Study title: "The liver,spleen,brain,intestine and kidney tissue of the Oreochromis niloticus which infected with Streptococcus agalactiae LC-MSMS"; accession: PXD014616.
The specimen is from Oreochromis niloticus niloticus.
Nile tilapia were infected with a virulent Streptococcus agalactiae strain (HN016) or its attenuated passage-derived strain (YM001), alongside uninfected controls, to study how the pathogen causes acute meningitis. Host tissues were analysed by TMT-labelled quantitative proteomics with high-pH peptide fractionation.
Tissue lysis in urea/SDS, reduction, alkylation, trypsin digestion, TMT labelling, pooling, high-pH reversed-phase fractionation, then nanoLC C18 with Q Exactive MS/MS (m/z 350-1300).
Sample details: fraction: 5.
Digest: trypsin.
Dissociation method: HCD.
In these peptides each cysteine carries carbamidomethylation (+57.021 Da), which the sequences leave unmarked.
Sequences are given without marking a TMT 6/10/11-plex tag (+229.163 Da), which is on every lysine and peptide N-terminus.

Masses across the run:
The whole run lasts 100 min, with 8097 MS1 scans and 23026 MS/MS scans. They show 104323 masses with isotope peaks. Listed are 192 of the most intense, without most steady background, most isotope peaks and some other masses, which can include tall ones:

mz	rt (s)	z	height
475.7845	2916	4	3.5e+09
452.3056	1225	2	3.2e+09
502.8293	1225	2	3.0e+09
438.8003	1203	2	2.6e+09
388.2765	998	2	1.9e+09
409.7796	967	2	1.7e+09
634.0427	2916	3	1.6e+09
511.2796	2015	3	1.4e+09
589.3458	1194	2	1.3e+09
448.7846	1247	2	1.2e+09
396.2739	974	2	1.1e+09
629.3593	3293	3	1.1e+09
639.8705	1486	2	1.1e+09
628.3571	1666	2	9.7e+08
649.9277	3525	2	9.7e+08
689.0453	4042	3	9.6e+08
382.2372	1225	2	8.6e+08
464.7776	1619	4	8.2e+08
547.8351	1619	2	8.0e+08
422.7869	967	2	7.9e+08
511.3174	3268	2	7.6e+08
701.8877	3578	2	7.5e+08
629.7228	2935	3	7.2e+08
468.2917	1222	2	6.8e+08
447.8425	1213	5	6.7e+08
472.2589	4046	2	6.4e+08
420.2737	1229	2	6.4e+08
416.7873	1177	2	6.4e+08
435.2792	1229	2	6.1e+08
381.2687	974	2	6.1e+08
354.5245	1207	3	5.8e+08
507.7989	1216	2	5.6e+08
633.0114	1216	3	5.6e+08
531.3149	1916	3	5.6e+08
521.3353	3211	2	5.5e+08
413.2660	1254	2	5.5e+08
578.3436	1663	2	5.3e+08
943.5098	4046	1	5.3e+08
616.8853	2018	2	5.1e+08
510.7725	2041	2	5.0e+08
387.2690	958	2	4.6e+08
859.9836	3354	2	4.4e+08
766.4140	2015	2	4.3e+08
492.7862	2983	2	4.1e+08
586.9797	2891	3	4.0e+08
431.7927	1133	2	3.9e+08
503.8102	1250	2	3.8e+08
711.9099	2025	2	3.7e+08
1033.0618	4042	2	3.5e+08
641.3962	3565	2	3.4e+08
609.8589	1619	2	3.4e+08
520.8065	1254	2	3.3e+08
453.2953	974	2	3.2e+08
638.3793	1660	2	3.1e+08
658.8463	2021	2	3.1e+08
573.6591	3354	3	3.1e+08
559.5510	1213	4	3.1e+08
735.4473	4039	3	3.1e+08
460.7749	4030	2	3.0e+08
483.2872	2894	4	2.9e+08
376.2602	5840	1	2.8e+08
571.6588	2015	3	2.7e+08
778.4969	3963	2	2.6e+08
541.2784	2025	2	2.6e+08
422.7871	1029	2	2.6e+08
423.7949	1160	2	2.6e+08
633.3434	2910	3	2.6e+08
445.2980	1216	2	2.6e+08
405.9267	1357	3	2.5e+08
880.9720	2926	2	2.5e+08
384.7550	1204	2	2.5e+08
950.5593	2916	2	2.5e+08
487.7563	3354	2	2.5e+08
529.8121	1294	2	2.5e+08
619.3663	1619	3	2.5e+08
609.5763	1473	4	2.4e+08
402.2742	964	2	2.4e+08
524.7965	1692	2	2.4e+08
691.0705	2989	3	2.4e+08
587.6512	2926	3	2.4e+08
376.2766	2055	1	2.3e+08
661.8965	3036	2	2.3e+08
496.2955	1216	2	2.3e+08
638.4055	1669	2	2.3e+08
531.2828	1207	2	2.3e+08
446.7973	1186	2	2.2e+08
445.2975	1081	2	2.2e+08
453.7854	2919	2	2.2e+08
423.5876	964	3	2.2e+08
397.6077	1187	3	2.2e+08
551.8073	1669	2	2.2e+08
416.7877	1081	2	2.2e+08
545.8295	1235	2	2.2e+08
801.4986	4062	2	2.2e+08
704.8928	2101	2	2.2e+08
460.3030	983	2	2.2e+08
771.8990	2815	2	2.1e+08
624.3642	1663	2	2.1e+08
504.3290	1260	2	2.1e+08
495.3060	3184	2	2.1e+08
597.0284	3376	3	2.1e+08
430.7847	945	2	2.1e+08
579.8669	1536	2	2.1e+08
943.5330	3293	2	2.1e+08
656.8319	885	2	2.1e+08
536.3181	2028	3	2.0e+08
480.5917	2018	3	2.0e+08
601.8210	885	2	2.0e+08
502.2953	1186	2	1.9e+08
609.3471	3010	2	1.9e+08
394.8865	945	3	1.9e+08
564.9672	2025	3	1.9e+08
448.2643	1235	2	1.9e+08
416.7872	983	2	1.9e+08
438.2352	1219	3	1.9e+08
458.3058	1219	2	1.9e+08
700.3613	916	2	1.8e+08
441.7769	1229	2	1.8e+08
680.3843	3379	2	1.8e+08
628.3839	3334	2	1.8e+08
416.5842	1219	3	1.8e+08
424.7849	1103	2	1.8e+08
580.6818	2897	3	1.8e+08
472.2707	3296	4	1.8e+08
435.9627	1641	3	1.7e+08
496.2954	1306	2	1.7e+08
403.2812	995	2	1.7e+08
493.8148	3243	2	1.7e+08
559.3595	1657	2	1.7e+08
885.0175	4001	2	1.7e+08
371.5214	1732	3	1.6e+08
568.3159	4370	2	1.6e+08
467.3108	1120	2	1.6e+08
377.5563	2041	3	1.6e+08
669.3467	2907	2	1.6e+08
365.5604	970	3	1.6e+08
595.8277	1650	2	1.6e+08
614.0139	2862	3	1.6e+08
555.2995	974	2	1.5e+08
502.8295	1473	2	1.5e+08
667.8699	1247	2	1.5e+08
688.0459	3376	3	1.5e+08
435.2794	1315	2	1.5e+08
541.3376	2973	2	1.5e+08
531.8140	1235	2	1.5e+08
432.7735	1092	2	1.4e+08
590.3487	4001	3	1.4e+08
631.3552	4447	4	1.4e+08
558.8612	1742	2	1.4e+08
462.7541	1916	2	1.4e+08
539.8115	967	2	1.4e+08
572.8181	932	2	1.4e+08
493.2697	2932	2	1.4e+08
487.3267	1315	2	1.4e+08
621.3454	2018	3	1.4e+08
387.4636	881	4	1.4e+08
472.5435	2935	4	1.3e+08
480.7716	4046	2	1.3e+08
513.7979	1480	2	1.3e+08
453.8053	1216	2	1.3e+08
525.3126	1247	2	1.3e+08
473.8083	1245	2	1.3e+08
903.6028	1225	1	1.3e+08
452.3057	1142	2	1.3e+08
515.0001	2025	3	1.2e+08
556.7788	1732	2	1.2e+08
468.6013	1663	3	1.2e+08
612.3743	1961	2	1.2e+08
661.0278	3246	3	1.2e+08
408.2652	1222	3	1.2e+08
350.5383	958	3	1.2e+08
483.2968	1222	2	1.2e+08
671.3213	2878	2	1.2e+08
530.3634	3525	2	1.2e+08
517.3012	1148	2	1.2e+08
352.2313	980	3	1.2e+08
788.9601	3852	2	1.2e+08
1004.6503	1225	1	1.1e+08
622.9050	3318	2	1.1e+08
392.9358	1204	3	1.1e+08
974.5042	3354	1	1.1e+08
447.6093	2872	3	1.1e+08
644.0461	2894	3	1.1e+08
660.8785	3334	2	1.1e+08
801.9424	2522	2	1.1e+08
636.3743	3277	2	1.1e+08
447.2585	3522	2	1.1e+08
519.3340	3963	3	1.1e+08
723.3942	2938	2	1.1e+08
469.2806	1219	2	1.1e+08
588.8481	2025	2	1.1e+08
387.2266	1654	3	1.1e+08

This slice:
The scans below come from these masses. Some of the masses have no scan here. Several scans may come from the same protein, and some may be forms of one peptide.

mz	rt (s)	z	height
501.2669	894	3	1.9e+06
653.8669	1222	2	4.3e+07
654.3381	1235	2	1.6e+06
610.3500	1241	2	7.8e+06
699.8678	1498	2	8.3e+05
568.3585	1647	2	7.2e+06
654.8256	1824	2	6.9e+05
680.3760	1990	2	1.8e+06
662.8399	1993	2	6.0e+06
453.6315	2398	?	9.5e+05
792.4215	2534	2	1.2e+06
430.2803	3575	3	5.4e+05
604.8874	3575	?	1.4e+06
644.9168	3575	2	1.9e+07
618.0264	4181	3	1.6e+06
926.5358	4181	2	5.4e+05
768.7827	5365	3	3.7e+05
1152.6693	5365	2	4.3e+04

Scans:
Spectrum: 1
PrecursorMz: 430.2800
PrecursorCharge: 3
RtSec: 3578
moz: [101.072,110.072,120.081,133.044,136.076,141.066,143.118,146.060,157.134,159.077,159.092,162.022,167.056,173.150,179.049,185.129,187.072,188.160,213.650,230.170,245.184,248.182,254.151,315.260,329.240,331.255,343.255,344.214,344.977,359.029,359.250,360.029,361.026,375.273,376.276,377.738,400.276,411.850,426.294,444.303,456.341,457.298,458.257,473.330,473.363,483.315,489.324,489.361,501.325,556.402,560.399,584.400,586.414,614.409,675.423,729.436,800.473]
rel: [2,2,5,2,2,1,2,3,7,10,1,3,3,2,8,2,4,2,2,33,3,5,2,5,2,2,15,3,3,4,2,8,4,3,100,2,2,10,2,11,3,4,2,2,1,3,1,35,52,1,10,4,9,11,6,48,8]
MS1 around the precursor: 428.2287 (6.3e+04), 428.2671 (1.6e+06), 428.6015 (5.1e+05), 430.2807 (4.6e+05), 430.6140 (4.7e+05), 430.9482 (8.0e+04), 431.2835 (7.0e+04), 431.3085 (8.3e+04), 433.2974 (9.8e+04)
Proposed peptide: LTGIDALK - secure
From: T-complex protein 1 subunit epsilon (CCT5, A0A669AYJ1)
Labelled peaks:
141.07: TG-H2O internal
157.13: AL-CO internal
159.08: TG internal
185.13: AL internal
187.07: DA internal
230.17: tag ion
245.18: y2++
315.26: a1
343.26: b1
359.25: y1-NH3
376.28: y1
426.29: b2-H2O
444.30: b2
473.33: a3
483.32: b3-H2O
489.36: y2
501.33: b3
560.40: y3
586.41: a4
614.41: b4
675.42: y4
729.44: b5
800.47: b6

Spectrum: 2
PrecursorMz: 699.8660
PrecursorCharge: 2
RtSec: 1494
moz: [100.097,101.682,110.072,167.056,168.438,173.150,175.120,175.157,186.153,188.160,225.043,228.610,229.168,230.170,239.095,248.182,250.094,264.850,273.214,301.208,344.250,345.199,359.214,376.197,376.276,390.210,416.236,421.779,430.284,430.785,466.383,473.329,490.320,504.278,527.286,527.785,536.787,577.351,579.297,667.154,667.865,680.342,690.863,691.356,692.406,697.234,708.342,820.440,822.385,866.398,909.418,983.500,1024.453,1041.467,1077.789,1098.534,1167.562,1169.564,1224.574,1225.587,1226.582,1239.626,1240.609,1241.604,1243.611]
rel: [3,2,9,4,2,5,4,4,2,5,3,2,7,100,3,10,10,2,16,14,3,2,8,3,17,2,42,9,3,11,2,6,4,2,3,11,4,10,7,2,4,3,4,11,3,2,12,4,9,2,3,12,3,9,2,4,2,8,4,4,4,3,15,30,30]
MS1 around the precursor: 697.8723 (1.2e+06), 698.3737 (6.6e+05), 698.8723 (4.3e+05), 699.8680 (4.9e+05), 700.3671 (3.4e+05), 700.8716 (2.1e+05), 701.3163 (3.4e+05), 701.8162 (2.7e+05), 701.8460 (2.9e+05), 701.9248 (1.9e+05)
Proposed peptide: ADYENSNK - secure
From: Sorting nexin (SNX5, A0A669DUI0)
Labelled peaks:
230.17: tag ion
273.21: a1
301.21: b1
376.28: y1
416.24: b2
490.32: y2
577.35: y3
579.30: b3
680.34: a4
690.86: precursor-H2O++
691.36: precursor-NH3++
708.34: b4
820.44: y5
822.39: b5
909.42: b6
983.50: y6
1098.53: y7

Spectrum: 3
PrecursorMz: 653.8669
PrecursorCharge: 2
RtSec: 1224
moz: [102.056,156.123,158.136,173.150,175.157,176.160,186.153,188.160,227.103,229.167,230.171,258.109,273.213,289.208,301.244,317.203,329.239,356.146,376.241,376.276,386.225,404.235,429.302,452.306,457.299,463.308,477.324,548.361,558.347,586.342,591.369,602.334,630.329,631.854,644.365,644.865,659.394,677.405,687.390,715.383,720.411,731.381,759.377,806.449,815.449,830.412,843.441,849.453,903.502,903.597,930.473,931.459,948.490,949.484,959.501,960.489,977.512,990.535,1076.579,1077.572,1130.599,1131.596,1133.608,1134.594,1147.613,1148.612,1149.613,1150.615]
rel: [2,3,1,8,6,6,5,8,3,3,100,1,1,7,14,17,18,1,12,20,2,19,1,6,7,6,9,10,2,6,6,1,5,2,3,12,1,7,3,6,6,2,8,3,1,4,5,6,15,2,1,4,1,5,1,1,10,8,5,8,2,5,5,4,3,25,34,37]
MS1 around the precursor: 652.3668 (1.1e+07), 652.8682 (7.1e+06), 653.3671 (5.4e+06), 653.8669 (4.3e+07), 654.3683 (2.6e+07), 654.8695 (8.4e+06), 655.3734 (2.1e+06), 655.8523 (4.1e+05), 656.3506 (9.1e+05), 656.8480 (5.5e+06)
Proposed peptide: SSPEEATK - secure
From: Polyadenylate-binding protein (LOC100691393, A0A669AXH5)
Labelled peaks:
102.06: imm(E)
230.17: tag ion
289.21: a1
317.20: b1
356.15: PEE internal
376.24: a2
376.28: y1
386.23: b2-H2O
404.24: b2
477.32: y2
548.36: y3
602.33: a4
630.33: b4
644.87: precursor-H2O++
659.39: y4-H2O
677.41: y4
731.38: a5
759.38: b5
806.45: y5
830.41: b6
903.50: y6
931.46: b7
990.54: y7

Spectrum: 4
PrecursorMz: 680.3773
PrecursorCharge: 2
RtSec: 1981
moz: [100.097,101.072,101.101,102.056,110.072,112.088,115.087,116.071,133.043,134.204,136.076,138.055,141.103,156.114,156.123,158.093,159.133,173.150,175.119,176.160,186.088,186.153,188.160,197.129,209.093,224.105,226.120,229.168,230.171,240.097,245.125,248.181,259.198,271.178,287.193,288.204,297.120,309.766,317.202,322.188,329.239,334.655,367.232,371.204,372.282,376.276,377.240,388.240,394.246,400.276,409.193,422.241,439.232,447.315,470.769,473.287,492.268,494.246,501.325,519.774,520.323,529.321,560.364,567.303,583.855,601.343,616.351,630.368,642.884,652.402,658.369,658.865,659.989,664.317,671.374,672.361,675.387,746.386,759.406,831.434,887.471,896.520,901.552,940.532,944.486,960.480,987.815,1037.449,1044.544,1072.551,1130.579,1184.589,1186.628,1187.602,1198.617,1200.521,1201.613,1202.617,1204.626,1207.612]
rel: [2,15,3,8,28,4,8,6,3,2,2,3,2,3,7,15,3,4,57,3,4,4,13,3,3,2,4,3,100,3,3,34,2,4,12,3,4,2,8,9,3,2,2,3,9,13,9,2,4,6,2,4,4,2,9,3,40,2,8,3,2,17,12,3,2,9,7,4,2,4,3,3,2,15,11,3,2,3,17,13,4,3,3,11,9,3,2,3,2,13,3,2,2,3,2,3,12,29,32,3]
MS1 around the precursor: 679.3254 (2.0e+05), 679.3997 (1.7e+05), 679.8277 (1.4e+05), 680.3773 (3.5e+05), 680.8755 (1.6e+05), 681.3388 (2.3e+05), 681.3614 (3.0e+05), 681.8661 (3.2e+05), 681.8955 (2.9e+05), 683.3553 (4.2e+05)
Proposed peptide: GLETEQGQLR - secure
From: Fibronectin type-III domain-containing protein 3A (FNDC3A, A0A669F3K0)
Labelled peaks:
101.07: imm(Q)
102.06: imm(E)
112.09: imm(R-NH3)
158.09: y1-NH3
175.12: y1
230.17: tag ion
259.20: a1
271.18: y2-NH3
287.19: b1
288.20: y2
372.28: a2
400.28: b2
473.29: y4
501.33: a3
529.32: b3
601.34: y5
630.37: b4
671.37: precursor-H2O++
759.41: b5
831.43: y7
887.47: b6
944.49: b7
960.48: y8
1072.55: b8

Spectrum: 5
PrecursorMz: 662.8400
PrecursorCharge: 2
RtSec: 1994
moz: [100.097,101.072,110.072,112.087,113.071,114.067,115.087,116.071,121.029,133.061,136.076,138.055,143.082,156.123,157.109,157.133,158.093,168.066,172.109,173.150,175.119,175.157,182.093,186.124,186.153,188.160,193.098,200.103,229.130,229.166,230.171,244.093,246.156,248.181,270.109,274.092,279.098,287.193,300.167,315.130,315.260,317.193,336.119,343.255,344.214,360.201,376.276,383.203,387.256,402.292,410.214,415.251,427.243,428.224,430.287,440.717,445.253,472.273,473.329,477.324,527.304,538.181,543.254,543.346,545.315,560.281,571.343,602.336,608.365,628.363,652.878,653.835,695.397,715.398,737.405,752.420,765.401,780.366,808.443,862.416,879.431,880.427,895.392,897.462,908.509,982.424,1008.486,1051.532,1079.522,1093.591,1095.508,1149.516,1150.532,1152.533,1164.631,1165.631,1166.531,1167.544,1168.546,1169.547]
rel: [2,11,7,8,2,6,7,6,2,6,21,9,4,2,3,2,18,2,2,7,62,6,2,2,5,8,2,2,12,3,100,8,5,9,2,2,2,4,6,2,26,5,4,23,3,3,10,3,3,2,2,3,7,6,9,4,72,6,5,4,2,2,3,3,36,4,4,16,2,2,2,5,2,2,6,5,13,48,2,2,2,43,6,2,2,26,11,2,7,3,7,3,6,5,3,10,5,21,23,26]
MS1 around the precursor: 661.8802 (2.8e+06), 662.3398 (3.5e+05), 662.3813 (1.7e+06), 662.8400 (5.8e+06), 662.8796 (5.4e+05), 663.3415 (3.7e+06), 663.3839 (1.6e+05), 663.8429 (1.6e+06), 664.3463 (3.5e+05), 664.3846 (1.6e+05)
Proposed peptide: ISDGYDQAAR - secure
From: T-complex protein 1 subunit epsilon (CCT5, A0A669AYJ1)
Labelled peaks:
101.07: imm(Q)
112.09: imm(R-NH3)
115.09: AA-CO internal
136.08: imm(Y)
143.08: AA internal
157.11: y1-H2O
158.09: y1-NH3
172.11: QA-CO internal
175.12: y1
200.10: QA internal
229.13: y2-NH3
230.17: tag ion
244.09: DQ internal
246.16: y2
279.10: YD internal
300.17: y3-NH3
315.13: DQA internal
315.26: a1
317.19: y3
336.12: DGY internal
343.26: b1
402.29: a2
427.24: y4-H2O
428.22: y4-NH3
430.29: b2
445.25: y4
527.30: b3-H2O
543.25: y5-NH3
545.32: b3
560.28: y5
602.34: b4
653.84: precursor-H2O++
737.41: a5
765.40: b5
780.37: y7
862.42: b6-H2O
880.43: b6
895.39: y8
982.42: y9
1008.49: b7
1051.53: a8
1079.52: b8
Further peaks fit a co-eluting peptide: GGAGVGSMTK (2+, m/z 661.88): b2 344.21, y1 376.28, b3 415.25, b4 472.27, y2 477.32, b5 571.34, y3 608.37, b6 628.36, y4 695.40, b7 715.40, y5 752.42, y7 908.51

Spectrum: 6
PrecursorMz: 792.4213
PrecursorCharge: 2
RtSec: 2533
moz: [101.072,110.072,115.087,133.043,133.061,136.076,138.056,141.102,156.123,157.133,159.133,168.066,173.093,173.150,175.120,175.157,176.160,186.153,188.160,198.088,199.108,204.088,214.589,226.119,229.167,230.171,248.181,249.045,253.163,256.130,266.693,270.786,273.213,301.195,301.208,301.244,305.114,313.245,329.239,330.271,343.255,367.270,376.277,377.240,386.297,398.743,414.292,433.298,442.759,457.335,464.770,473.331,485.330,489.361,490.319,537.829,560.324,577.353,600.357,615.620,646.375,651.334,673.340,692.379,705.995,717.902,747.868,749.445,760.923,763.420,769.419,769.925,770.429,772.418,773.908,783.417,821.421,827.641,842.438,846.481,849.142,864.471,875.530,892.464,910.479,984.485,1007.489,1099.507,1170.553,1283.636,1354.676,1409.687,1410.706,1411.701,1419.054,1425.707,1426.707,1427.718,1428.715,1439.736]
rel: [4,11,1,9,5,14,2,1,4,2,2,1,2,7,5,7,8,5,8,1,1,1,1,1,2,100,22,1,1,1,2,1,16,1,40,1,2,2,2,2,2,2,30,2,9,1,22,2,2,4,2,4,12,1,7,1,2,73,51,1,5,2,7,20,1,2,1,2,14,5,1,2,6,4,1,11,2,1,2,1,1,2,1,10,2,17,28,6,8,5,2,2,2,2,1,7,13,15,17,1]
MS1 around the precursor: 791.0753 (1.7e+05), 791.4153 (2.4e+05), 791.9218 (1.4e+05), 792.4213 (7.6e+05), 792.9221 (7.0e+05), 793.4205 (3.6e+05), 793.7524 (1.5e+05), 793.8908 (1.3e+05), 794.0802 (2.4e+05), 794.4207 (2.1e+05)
Against scan 2, the neutral mass is about 185.11 Da heavier. Shared peaks include that scan's b1, y1, y2 and y3. Shifted by that mass: that scan's b5 to 1007.49 (b7 here), y7 to 1283.64 (y9 here).
Proposed peptide: ALADYEN[+0.9840]SNK - secure
From: Sorting nexin (SNX5, A0A669DUI0)
Labelled peaks:
136.08: imm(Y)
230.17: tag ion
273.21: a1
301.21: b1
376.28: y1
386.30: a2
414.29: b2
457.34: a3
485.33: b3
490.32: y2
560.32: y3-NH3
577.35: y3
600.36: b4
692.38: y4
763.42: b5
783.42: precursor-H2O++
821.42: y5
864.47: a6
892.46: b6
984.49: y6
1007.49: b7
1099.51: y7
1170.55: y8
1283.64: y9

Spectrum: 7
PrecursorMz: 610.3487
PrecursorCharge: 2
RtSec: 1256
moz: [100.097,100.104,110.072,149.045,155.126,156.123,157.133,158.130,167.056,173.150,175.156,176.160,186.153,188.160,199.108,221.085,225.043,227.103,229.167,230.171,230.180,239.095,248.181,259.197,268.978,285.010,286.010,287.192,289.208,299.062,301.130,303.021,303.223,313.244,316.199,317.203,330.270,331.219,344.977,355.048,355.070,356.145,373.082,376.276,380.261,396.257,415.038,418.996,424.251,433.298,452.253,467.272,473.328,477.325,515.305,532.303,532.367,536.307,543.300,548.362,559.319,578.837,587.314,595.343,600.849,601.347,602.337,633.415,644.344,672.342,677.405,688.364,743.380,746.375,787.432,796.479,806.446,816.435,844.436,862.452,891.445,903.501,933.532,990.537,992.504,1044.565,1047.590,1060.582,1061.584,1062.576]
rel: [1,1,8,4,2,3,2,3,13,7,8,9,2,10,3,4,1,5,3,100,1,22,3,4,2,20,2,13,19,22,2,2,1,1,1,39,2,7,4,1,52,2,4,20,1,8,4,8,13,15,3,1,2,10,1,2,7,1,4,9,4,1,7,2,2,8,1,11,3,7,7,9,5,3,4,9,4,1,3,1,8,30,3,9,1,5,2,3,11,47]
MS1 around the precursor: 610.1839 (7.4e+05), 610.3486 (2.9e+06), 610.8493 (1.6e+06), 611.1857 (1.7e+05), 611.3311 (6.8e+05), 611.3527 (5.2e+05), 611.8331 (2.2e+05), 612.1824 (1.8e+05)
Against scan 3, the neutral mass is about 87.04 Da lighter. Recurring here: scan 3's b1, y1, y2, y3, y4, y5 and y6. Shifted by that mass: that scan's b4 to 543.30 (b3 here), b5 to 672.34 (b4 here), b6 to 743.38 (b5 here).
Proposed peptide: SPEEATK - secure
From: Polyadenylate-binding protein (LOC100691393, A0A669AXH5)
Labelled peaks:
230.17: tag ion
289.21: a1
317.20: b1
356.15: PEE internal
376.28: y1
452.25: y6++
477.33: y2
515.31: a3
543.30: b3
548.36: y3
601.35: precursor-H2O++
644.34: a4
672.34: b4
677.41: y4
743.38: b5
806.45: y5
903.50: y6

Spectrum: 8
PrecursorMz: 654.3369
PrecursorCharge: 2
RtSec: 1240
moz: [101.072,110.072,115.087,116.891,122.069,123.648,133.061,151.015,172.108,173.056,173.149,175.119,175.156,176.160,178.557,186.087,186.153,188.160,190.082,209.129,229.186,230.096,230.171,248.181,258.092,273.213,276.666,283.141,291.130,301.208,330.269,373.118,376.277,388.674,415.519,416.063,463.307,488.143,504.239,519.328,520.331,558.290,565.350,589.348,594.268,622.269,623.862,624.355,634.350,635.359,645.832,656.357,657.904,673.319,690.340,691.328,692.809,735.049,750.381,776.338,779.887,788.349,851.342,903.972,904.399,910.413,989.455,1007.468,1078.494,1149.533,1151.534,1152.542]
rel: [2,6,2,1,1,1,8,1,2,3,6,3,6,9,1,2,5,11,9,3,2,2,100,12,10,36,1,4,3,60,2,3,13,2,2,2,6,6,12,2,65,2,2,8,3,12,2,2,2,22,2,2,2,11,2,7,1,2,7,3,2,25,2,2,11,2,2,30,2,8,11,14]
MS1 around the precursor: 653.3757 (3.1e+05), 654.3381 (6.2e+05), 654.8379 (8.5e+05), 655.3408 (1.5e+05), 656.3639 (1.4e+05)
Proposed peptide: APCDN[+0.9840]GSK - secure
From: Fibronectin type-III domain-containing protein 3A (FNDC3A, A0A669F3K0)
Labelled peaks:
173.06: N[+0.9840]G internal
230.10: PC-CO internal
230.17: tag ion
258.09: PC internal
273.21: a1
301.21: b1
373.12: PCD internal
376.28: y1
463.31: y2
488.14: PCDN[+0.9840] internal
504.24: y7++
520.33: y3
558.29: b3
635.36: y4
645.83: precursor-NH3++
673.32: b4
750.38: y5
788.35: b5
910.41: y6
989.46: y7-H2O
1007.47: y7

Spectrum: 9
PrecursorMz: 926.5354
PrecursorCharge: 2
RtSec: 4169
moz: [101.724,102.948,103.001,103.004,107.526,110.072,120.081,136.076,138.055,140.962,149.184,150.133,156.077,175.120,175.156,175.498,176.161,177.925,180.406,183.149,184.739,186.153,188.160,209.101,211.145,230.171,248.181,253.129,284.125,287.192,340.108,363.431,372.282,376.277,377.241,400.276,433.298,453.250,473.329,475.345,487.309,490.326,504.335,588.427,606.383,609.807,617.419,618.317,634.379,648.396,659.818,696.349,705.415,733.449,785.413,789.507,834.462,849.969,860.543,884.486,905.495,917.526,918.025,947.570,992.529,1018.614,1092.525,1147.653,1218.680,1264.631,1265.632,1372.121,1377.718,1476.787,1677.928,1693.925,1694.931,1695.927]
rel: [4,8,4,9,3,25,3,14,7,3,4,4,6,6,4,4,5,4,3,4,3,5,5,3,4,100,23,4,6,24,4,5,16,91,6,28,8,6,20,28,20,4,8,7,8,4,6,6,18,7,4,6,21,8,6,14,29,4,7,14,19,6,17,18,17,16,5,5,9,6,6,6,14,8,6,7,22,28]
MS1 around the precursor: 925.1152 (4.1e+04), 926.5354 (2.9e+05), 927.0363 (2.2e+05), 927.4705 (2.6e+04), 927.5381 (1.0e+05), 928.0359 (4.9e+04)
Proposed peptide: GLSFAEASASNLVK - secure
From: Adducin 3 (gamma) a (ADD3, I3KHD8)
Labelled peaks:
120.08: imm(F)
230.17: tag ion
287.19: b1
372.28: a2
376.28: y1
400.28: b2
475.35: y2
487.31: b3
588.43: y3
606.38: a4
634.38: b4
705.42: b5
789.51: y5
834.46: b6
860.54: y6
905.50: b7
917.53: precursor-H2O++
918.03: precursor-NH3++
947.57: y7
992.53: b8
1018.61: y8
1147.65: y9
1218.68: y10
1264.63: b11
1265.63: b11 iso1
1377.72: b12
1476.79: b13

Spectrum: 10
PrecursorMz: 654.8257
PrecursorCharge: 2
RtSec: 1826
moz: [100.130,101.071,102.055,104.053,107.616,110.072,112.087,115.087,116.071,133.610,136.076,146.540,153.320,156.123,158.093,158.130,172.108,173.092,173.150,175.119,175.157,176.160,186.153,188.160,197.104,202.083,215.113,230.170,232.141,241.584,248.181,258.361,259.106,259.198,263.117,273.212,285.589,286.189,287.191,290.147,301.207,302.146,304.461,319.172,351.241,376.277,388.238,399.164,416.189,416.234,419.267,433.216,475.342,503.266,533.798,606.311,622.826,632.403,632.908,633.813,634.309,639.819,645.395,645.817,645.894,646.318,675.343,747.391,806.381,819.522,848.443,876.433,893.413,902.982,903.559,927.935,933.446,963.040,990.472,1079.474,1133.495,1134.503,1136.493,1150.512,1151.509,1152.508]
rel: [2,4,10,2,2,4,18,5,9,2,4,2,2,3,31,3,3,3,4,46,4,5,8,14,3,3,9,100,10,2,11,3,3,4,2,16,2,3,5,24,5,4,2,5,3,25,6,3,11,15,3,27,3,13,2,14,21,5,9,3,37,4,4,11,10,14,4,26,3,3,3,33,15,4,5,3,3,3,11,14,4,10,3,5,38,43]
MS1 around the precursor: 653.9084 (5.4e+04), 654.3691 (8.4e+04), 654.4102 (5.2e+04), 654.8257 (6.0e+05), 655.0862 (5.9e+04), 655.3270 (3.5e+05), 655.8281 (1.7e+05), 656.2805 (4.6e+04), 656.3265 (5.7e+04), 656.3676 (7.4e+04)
Proposed peptide: GESMLENSGR - secure
From: Dedicator of cytokinesis 11 (dock11, A0A669CQE6)
Labelled peaks:
102.06: imm(E)
104.05: imm(M)
112.09: imm(R-NH3)
158.09: y1-NH3
175.12: y1
215.11: y2-NH3
230.17: tag ion
232.14: y2
259.11: NSG internal
259.20: a1
287.19: b1
302.15: y3-NH3
319.17: y3
388.24: a2
416.19: y4-NH3
416.23: b2
433.22: y4
503.27: b3
606.31: a4
634.31: b4
645.82: precursor-H2O++
646.32: precursor-NH3++
675.34: y6
747.39: b5
806.38: y7
848.44: a6
876.43: b6
893.41: y8
990.47: b7

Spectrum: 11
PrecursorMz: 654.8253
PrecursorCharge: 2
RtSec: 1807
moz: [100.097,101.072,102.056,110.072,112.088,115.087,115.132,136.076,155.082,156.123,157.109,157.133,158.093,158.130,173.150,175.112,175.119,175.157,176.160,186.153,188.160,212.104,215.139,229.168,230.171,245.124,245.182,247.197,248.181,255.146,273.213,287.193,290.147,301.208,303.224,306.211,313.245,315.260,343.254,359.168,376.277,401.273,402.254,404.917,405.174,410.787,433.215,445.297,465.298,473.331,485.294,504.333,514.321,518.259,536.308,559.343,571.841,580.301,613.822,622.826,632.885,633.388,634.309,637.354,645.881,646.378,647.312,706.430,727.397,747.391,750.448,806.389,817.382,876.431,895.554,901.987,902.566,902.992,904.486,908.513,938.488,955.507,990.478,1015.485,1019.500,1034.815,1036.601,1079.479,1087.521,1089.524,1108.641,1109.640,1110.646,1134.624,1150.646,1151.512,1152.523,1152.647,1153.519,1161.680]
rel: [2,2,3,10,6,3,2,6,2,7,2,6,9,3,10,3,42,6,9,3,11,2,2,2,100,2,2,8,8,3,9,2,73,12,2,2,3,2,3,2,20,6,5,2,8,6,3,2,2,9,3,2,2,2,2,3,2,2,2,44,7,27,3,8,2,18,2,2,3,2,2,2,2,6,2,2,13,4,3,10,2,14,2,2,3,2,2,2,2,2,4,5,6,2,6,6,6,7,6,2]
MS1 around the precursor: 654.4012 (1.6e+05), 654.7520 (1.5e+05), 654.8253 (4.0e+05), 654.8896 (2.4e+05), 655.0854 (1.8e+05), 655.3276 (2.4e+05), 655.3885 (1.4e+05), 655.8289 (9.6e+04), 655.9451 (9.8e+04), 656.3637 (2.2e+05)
Same precursor as scan 10 and at about the same time. The peaks in common include scan 10's b1, b4, b5, b6, b7, y1, y4 and y7.
Proposed peptide: GESMLENSGR - probable
From: Dedicator of cytokinesis 11 (dock11, A0A669CQE6)
Labelled peaks:
102.06: imm(E)
112.09: imm(R-NH3)
157.11: y1-H2O
158.09: y1-NH3
175.12: y1
230.17: tag ion
287.19: b1
433.22: y4
634.31: b4
747.39: b5
806.39: y7
876.43: b6
990.48: b7

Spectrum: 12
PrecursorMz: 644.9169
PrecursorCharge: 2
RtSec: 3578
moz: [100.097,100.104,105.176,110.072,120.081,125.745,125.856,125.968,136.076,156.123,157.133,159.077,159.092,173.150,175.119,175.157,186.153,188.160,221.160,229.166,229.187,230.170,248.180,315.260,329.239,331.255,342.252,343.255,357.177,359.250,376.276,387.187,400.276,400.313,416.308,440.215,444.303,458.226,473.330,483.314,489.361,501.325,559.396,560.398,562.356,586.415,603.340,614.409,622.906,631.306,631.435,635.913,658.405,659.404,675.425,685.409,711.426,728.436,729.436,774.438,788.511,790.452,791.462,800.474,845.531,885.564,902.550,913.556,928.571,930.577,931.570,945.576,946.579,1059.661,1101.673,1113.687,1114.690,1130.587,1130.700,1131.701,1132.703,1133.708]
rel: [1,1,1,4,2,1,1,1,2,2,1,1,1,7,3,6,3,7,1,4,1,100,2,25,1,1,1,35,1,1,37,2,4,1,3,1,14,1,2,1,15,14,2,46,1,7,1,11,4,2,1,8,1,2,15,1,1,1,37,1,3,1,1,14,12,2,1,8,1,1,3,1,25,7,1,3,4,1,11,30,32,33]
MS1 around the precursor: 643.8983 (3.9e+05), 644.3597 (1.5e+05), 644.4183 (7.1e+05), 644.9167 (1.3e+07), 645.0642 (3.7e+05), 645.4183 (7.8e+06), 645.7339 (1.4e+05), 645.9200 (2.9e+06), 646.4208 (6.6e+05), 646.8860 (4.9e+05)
The same neutral mass as scan 1, at another charge and at about the same time. Recurring here: scan 1's b3, b4, b5, b6, y1, y2, y3 and y4.
Proposed peptide: LTGIDALK - secure
From: T-complex protein 1 subunit epsilon (CCT5, A0A669AYJ1)
Labelled peaks:
159.08: TG internal
230.17: tag ion
315.26: a1
343.26: b1
357.18: GIDA internal
359.25: y1-NH3
376.28: y1
387.19: TGID internal
416.31: a2
444.30: b2
473.33: a3
483.31: b3-H2O
489.36: y2
501.33: b3
560.40: y3
586.42: a4
614.41: b4
635.91: precursor-H2O++
658.41: y4-NH3
675.43: y4
711.43: b5-H2O
729.44: b5
788.51: y5
800.47: b6
845.53: y6
885.56: a7
913.56: b7
928.57: y7-H2O
946.58: y7

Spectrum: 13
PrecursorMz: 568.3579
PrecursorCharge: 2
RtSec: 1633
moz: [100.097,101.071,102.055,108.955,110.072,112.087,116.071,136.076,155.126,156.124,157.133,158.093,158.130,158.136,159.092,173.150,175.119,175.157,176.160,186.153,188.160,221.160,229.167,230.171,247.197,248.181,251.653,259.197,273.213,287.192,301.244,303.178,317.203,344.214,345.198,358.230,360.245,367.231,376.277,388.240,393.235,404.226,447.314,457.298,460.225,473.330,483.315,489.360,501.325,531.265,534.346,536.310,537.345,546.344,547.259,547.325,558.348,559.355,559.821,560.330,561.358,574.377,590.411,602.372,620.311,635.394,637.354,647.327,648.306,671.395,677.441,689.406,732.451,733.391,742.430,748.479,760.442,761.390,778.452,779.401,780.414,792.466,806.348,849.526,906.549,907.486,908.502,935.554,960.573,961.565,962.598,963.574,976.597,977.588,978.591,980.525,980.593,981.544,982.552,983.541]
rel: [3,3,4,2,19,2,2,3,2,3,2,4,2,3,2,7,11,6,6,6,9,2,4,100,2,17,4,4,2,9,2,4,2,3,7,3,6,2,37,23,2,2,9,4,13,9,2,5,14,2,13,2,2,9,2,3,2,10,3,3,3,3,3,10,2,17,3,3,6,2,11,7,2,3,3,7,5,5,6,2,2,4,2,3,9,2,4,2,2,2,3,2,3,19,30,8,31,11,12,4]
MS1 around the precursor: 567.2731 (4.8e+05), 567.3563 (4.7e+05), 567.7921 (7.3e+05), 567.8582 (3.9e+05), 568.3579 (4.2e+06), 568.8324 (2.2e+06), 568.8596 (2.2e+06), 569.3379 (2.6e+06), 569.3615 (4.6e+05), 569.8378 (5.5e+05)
Proposed peptide: GTITSAK - secure
From: Polyadenylate-binding protein (LOC100691393, A0A669AXH5)
Labelled peaks:
230.17: tag ion
259.20: a1
287.19: b1
360.25: a2
376.28: y1
388.24: b2
447.31: y2
473.33: a3
483.32: b3-H2O
501.33: b3
534.35: y3
559.36: precursor-H2O++
574.38: a4
602.37: b4
635.39: y4
671.40: b5-H2O
689.41: b5
732.45: a6
742.43: b6-H2O
748.48: y5
760.44: b6
849.53: y6

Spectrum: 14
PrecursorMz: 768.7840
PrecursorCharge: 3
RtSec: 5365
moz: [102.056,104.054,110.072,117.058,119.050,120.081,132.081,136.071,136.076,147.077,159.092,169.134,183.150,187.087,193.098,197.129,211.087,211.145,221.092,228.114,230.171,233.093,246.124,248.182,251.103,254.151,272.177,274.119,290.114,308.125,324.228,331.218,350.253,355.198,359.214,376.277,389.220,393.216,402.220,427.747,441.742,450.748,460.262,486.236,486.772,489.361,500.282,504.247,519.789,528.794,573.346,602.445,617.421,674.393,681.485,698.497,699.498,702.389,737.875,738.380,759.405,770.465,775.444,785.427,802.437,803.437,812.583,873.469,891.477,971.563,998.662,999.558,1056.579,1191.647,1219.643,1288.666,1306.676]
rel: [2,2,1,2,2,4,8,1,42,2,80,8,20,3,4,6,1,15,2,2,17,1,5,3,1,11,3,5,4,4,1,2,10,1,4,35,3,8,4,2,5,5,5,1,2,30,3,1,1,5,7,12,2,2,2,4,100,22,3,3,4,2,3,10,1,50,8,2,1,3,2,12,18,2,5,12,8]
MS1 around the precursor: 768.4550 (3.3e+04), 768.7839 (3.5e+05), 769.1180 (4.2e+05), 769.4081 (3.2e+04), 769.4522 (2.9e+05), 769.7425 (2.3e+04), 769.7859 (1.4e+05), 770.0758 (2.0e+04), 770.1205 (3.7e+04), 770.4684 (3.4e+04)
Proposed peptide: ETLETPVGYSWLPLLK - secure
From: a variant or close relative of Dedicator of cytokinesis 11 (dock11, A0A669CQE6)
Labelled peaks:
102.06: imm(E)
136.08: imm(Y)
159.09: imm(W)
169.13: PV-CO internal
183.15: LP-CO internal
193.10: GY-CO internal
197.13: PV internal
211.15: LP internal
221.09: GY internal
230.17: tag ion
233.09: YS-H2O internal
246.12: SW-CO internal
251.10: YS internal
254.15: PVG internal
274.12: SW internal
290.11: GYS-H2O internal
308.13: GYS internal
324.23: LPL internal
331.22: a1
350.25: y4++
355.20: TPVG internal
359.21: b1
376.28: y1
460.26: b2
489.36: y2
504.25: PVGYS internal
573.35: b3
602.45: y3
674.39: a4
681.49: y4-H2O
699.50: y4
702.39: b4
775.44: a5
785.43: b5-H2O
803.44: b5
812.58: y5
971.56: a7
998.66: y6
999.56: b7
1056.58: b8
1191.65: a9
1219.64: b9
1288.67: b10-H2O
1306.68: b10

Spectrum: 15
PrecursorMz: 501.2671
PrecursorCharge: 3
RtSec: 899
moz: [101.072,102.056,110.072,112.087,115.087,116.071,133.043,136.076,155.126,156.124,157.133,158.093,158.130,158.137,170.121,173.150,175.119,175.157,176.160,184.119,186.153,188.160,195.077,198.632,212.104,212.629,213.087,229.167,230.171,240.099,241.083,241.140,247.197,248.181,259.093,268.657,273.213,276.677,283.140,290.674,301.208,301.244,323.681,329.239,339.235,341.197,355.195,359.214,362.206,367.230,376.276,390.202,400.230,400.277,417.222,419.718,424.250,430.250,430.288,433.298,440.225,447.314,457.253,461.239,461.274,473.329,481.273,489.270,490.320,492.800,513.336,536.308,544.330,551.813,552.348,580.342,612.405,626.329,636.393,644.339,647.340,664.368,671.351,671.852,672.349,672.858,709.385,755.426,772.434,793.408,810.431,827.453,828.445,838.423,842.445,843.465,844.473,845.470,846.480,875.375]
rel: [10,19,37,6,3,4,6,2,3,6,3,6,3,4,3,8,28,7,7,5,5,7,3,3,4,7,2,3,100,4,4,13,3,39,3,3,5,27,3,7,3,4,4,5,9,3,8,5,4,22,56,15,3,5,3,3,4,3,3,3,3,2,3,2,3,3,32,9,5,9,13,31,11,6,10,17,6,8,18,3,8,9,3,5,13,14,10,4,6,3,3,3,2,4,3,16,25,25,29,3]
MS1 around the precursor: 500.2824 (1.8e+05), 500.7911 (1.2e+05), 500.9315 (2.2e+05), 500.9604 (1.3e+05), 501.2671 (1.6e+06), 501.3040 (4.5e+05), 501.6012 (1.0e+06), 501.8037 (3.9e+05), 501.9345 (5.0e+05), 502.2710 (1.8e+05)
Proposed peptide: HGGVEEQCK - secure
From: Dedicator of cytokinesis 11 (dock11, A0A669CQE6)
Labelled peaks:
101.07: imm(Q)
102.06: imm(E)
110.07: imm(H)
133.04: imm(C(cam))
184.12: b1++
212.63: b2++
230.17: tag ion
241.14: b3++
268.66: y2++
290.67: b4++
339.24: a1
355.20: b5++
367.23: b1
376.28: y1
419.72: b6++
424.25: b2
481.27: b3
536.31: y2
552.35: a4
580.34: b4
647.34: y3-NH3
664.37: y3
709.39: b5
793.41: y4
810.43: a6
838.42: b6

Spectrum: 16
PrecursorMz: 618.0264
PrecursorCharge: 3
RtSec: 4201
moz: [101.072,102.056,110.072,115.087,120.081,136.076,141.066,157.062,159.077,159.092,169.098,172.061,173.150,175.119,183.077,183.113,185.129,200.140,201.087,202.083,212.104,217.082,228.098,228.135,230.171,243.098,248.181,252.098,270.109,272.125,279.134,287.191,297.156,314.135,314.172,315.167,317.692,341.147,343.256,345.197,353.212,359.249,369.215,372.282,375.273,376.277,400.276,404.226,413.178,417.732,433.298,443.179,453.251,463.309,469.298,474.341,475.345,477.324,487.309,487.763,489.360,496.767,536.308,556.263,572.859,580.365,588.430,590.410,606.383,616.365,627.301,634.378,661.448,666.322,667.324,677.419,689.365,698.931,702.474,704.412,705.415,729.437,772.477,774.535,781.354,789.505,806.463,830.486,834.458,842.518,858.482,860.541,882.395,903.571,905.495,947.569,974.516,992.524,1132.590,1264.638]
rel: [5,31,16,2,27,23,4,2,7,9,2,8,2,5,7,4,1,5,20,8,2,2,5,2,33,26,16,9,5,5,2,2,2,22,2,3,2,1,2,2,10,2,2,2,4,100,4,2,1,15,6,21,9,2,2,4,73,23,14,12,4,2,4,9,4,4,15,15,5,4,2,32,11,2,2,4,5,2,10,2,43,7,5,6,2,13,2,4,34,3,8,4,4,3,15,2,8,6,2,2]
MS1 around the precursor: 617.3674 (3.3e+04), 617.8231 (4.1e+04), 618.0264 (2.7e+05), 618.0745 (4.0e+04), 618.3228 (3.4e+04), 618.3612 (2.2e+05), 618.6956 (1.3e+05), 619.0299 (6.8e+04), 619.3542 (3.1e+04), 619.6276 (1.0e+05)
Same neutral mass as scan 9, in a different charge state. The peaks in common include scan 9's b8, b11, y1, y2, y3, y5, y6 and y7.
Proposed peptide: GLSFAEASASNLVK - secure
From: Adducin 3 (gamma) a (ADD3, I3KHD8)
Labelled peaks:
102.06: imm(E)
120.08: imm(F)
141.07: AS-H2O internal
159.08: AS internal
183.08: AE-H2O internal
200.14: NL-CO internal
201.09: AE internal
202.08: SN internal
228.14: NL internal
230.17: tag ion
272.13: AEA internal
287.19: b1
297.16: SNL-H2O internal
315.17: SNL internal
359.25: y1-NH3
372.28: a2
376.28: y1
400.28: b2
469.30: b3-H2O
475.35: y2
487.31: b3
588.43: y3
606.38: a4
616.37: b4-H2O
634.38: b4
677.42: a5
702.47: y4
705.42: b5
772.48: y5-NH3
789.51: y5
806.46: a6
834.46: b6
860.54: y6
905.50: b7
947.57: y7
974.52: b8-H2O
992.52: b8
1132.59: b10-H2O
1264.64: b11

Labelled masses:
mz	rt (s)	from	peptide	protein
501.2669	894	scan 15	HGGVEEQCK	dock11
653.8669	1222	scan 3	SSPEEATK	Polyadenylate-binding protein (A0A669AXH5)
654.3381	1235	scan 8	APCDN[+0.9840]GSK	FNDC3A
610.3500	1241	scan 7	SPEEATK	Polyadenylate-binding protein (A0A669AXH5)
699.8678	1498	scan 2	ADYENSNK	SNX5
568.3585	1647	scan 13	GTITSAK	Polyadenylate-binding protein (A0A669AXH5)
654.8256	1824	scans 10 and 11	GESMLENSGR	dock11
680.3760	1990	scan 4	GLETEQGQLR	FNDC3A
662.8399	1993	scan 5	ISDGYDQAAR	CCT5
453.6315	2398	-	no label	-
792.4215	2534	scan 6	ALADYEN[+0.9840]SNK	SNX5
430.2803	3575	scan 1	LTGIDALK	CCT5
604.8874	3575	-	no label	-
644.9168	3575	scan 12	LTGIDALK	CCT5
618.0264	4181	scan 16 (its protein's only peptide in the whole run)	GLSFAEASASNLVK	ADD3 (rests on one peptide)
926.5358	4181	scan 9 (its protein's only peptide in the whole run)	GLSFAEASASNLVK	ADD3 (rests on one peptide)
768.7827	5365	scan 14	ETLETPVGYSWLPLLK	a variant or close relative of dock11
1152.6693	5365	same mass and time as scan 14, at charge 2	ETLETPVGYSWLPLLK	a variant or close relative of dock11

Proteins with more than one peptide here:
- Scans 1, 5 and 12: 2 peptides of T-complex protein 1 subunit epsilon (CCT5, A0A669AYJ1). These scans cover residues 28-35 and 133-142 of its 541 residues.
- Scans 2 and 6: 2 peptides of Sorting nexin (SNX5, A0A669DUI0). These scans cover residues 320-329 of its 409 residues.
- Scans 3, 7 and 13: 3 peptides of Polyadenylate-binding protein (LOC100691393, A0A669AXH5). These scans cover residues 318-324 and 341-348 of its 647 residues.
- Scans 4 and 8: 2 peptides of Fibronectin type-III domain-containing protein 3A (FNDC3A, A0A669F3K0). These scans cover residues 241-250 and 412-419 of its 1239 residues.
- Scans 10, 11, 14 and 15: 3 peptides of Dedicator of cytokinesis 11 (dock11, A0A669CQE6) or of its close relatives.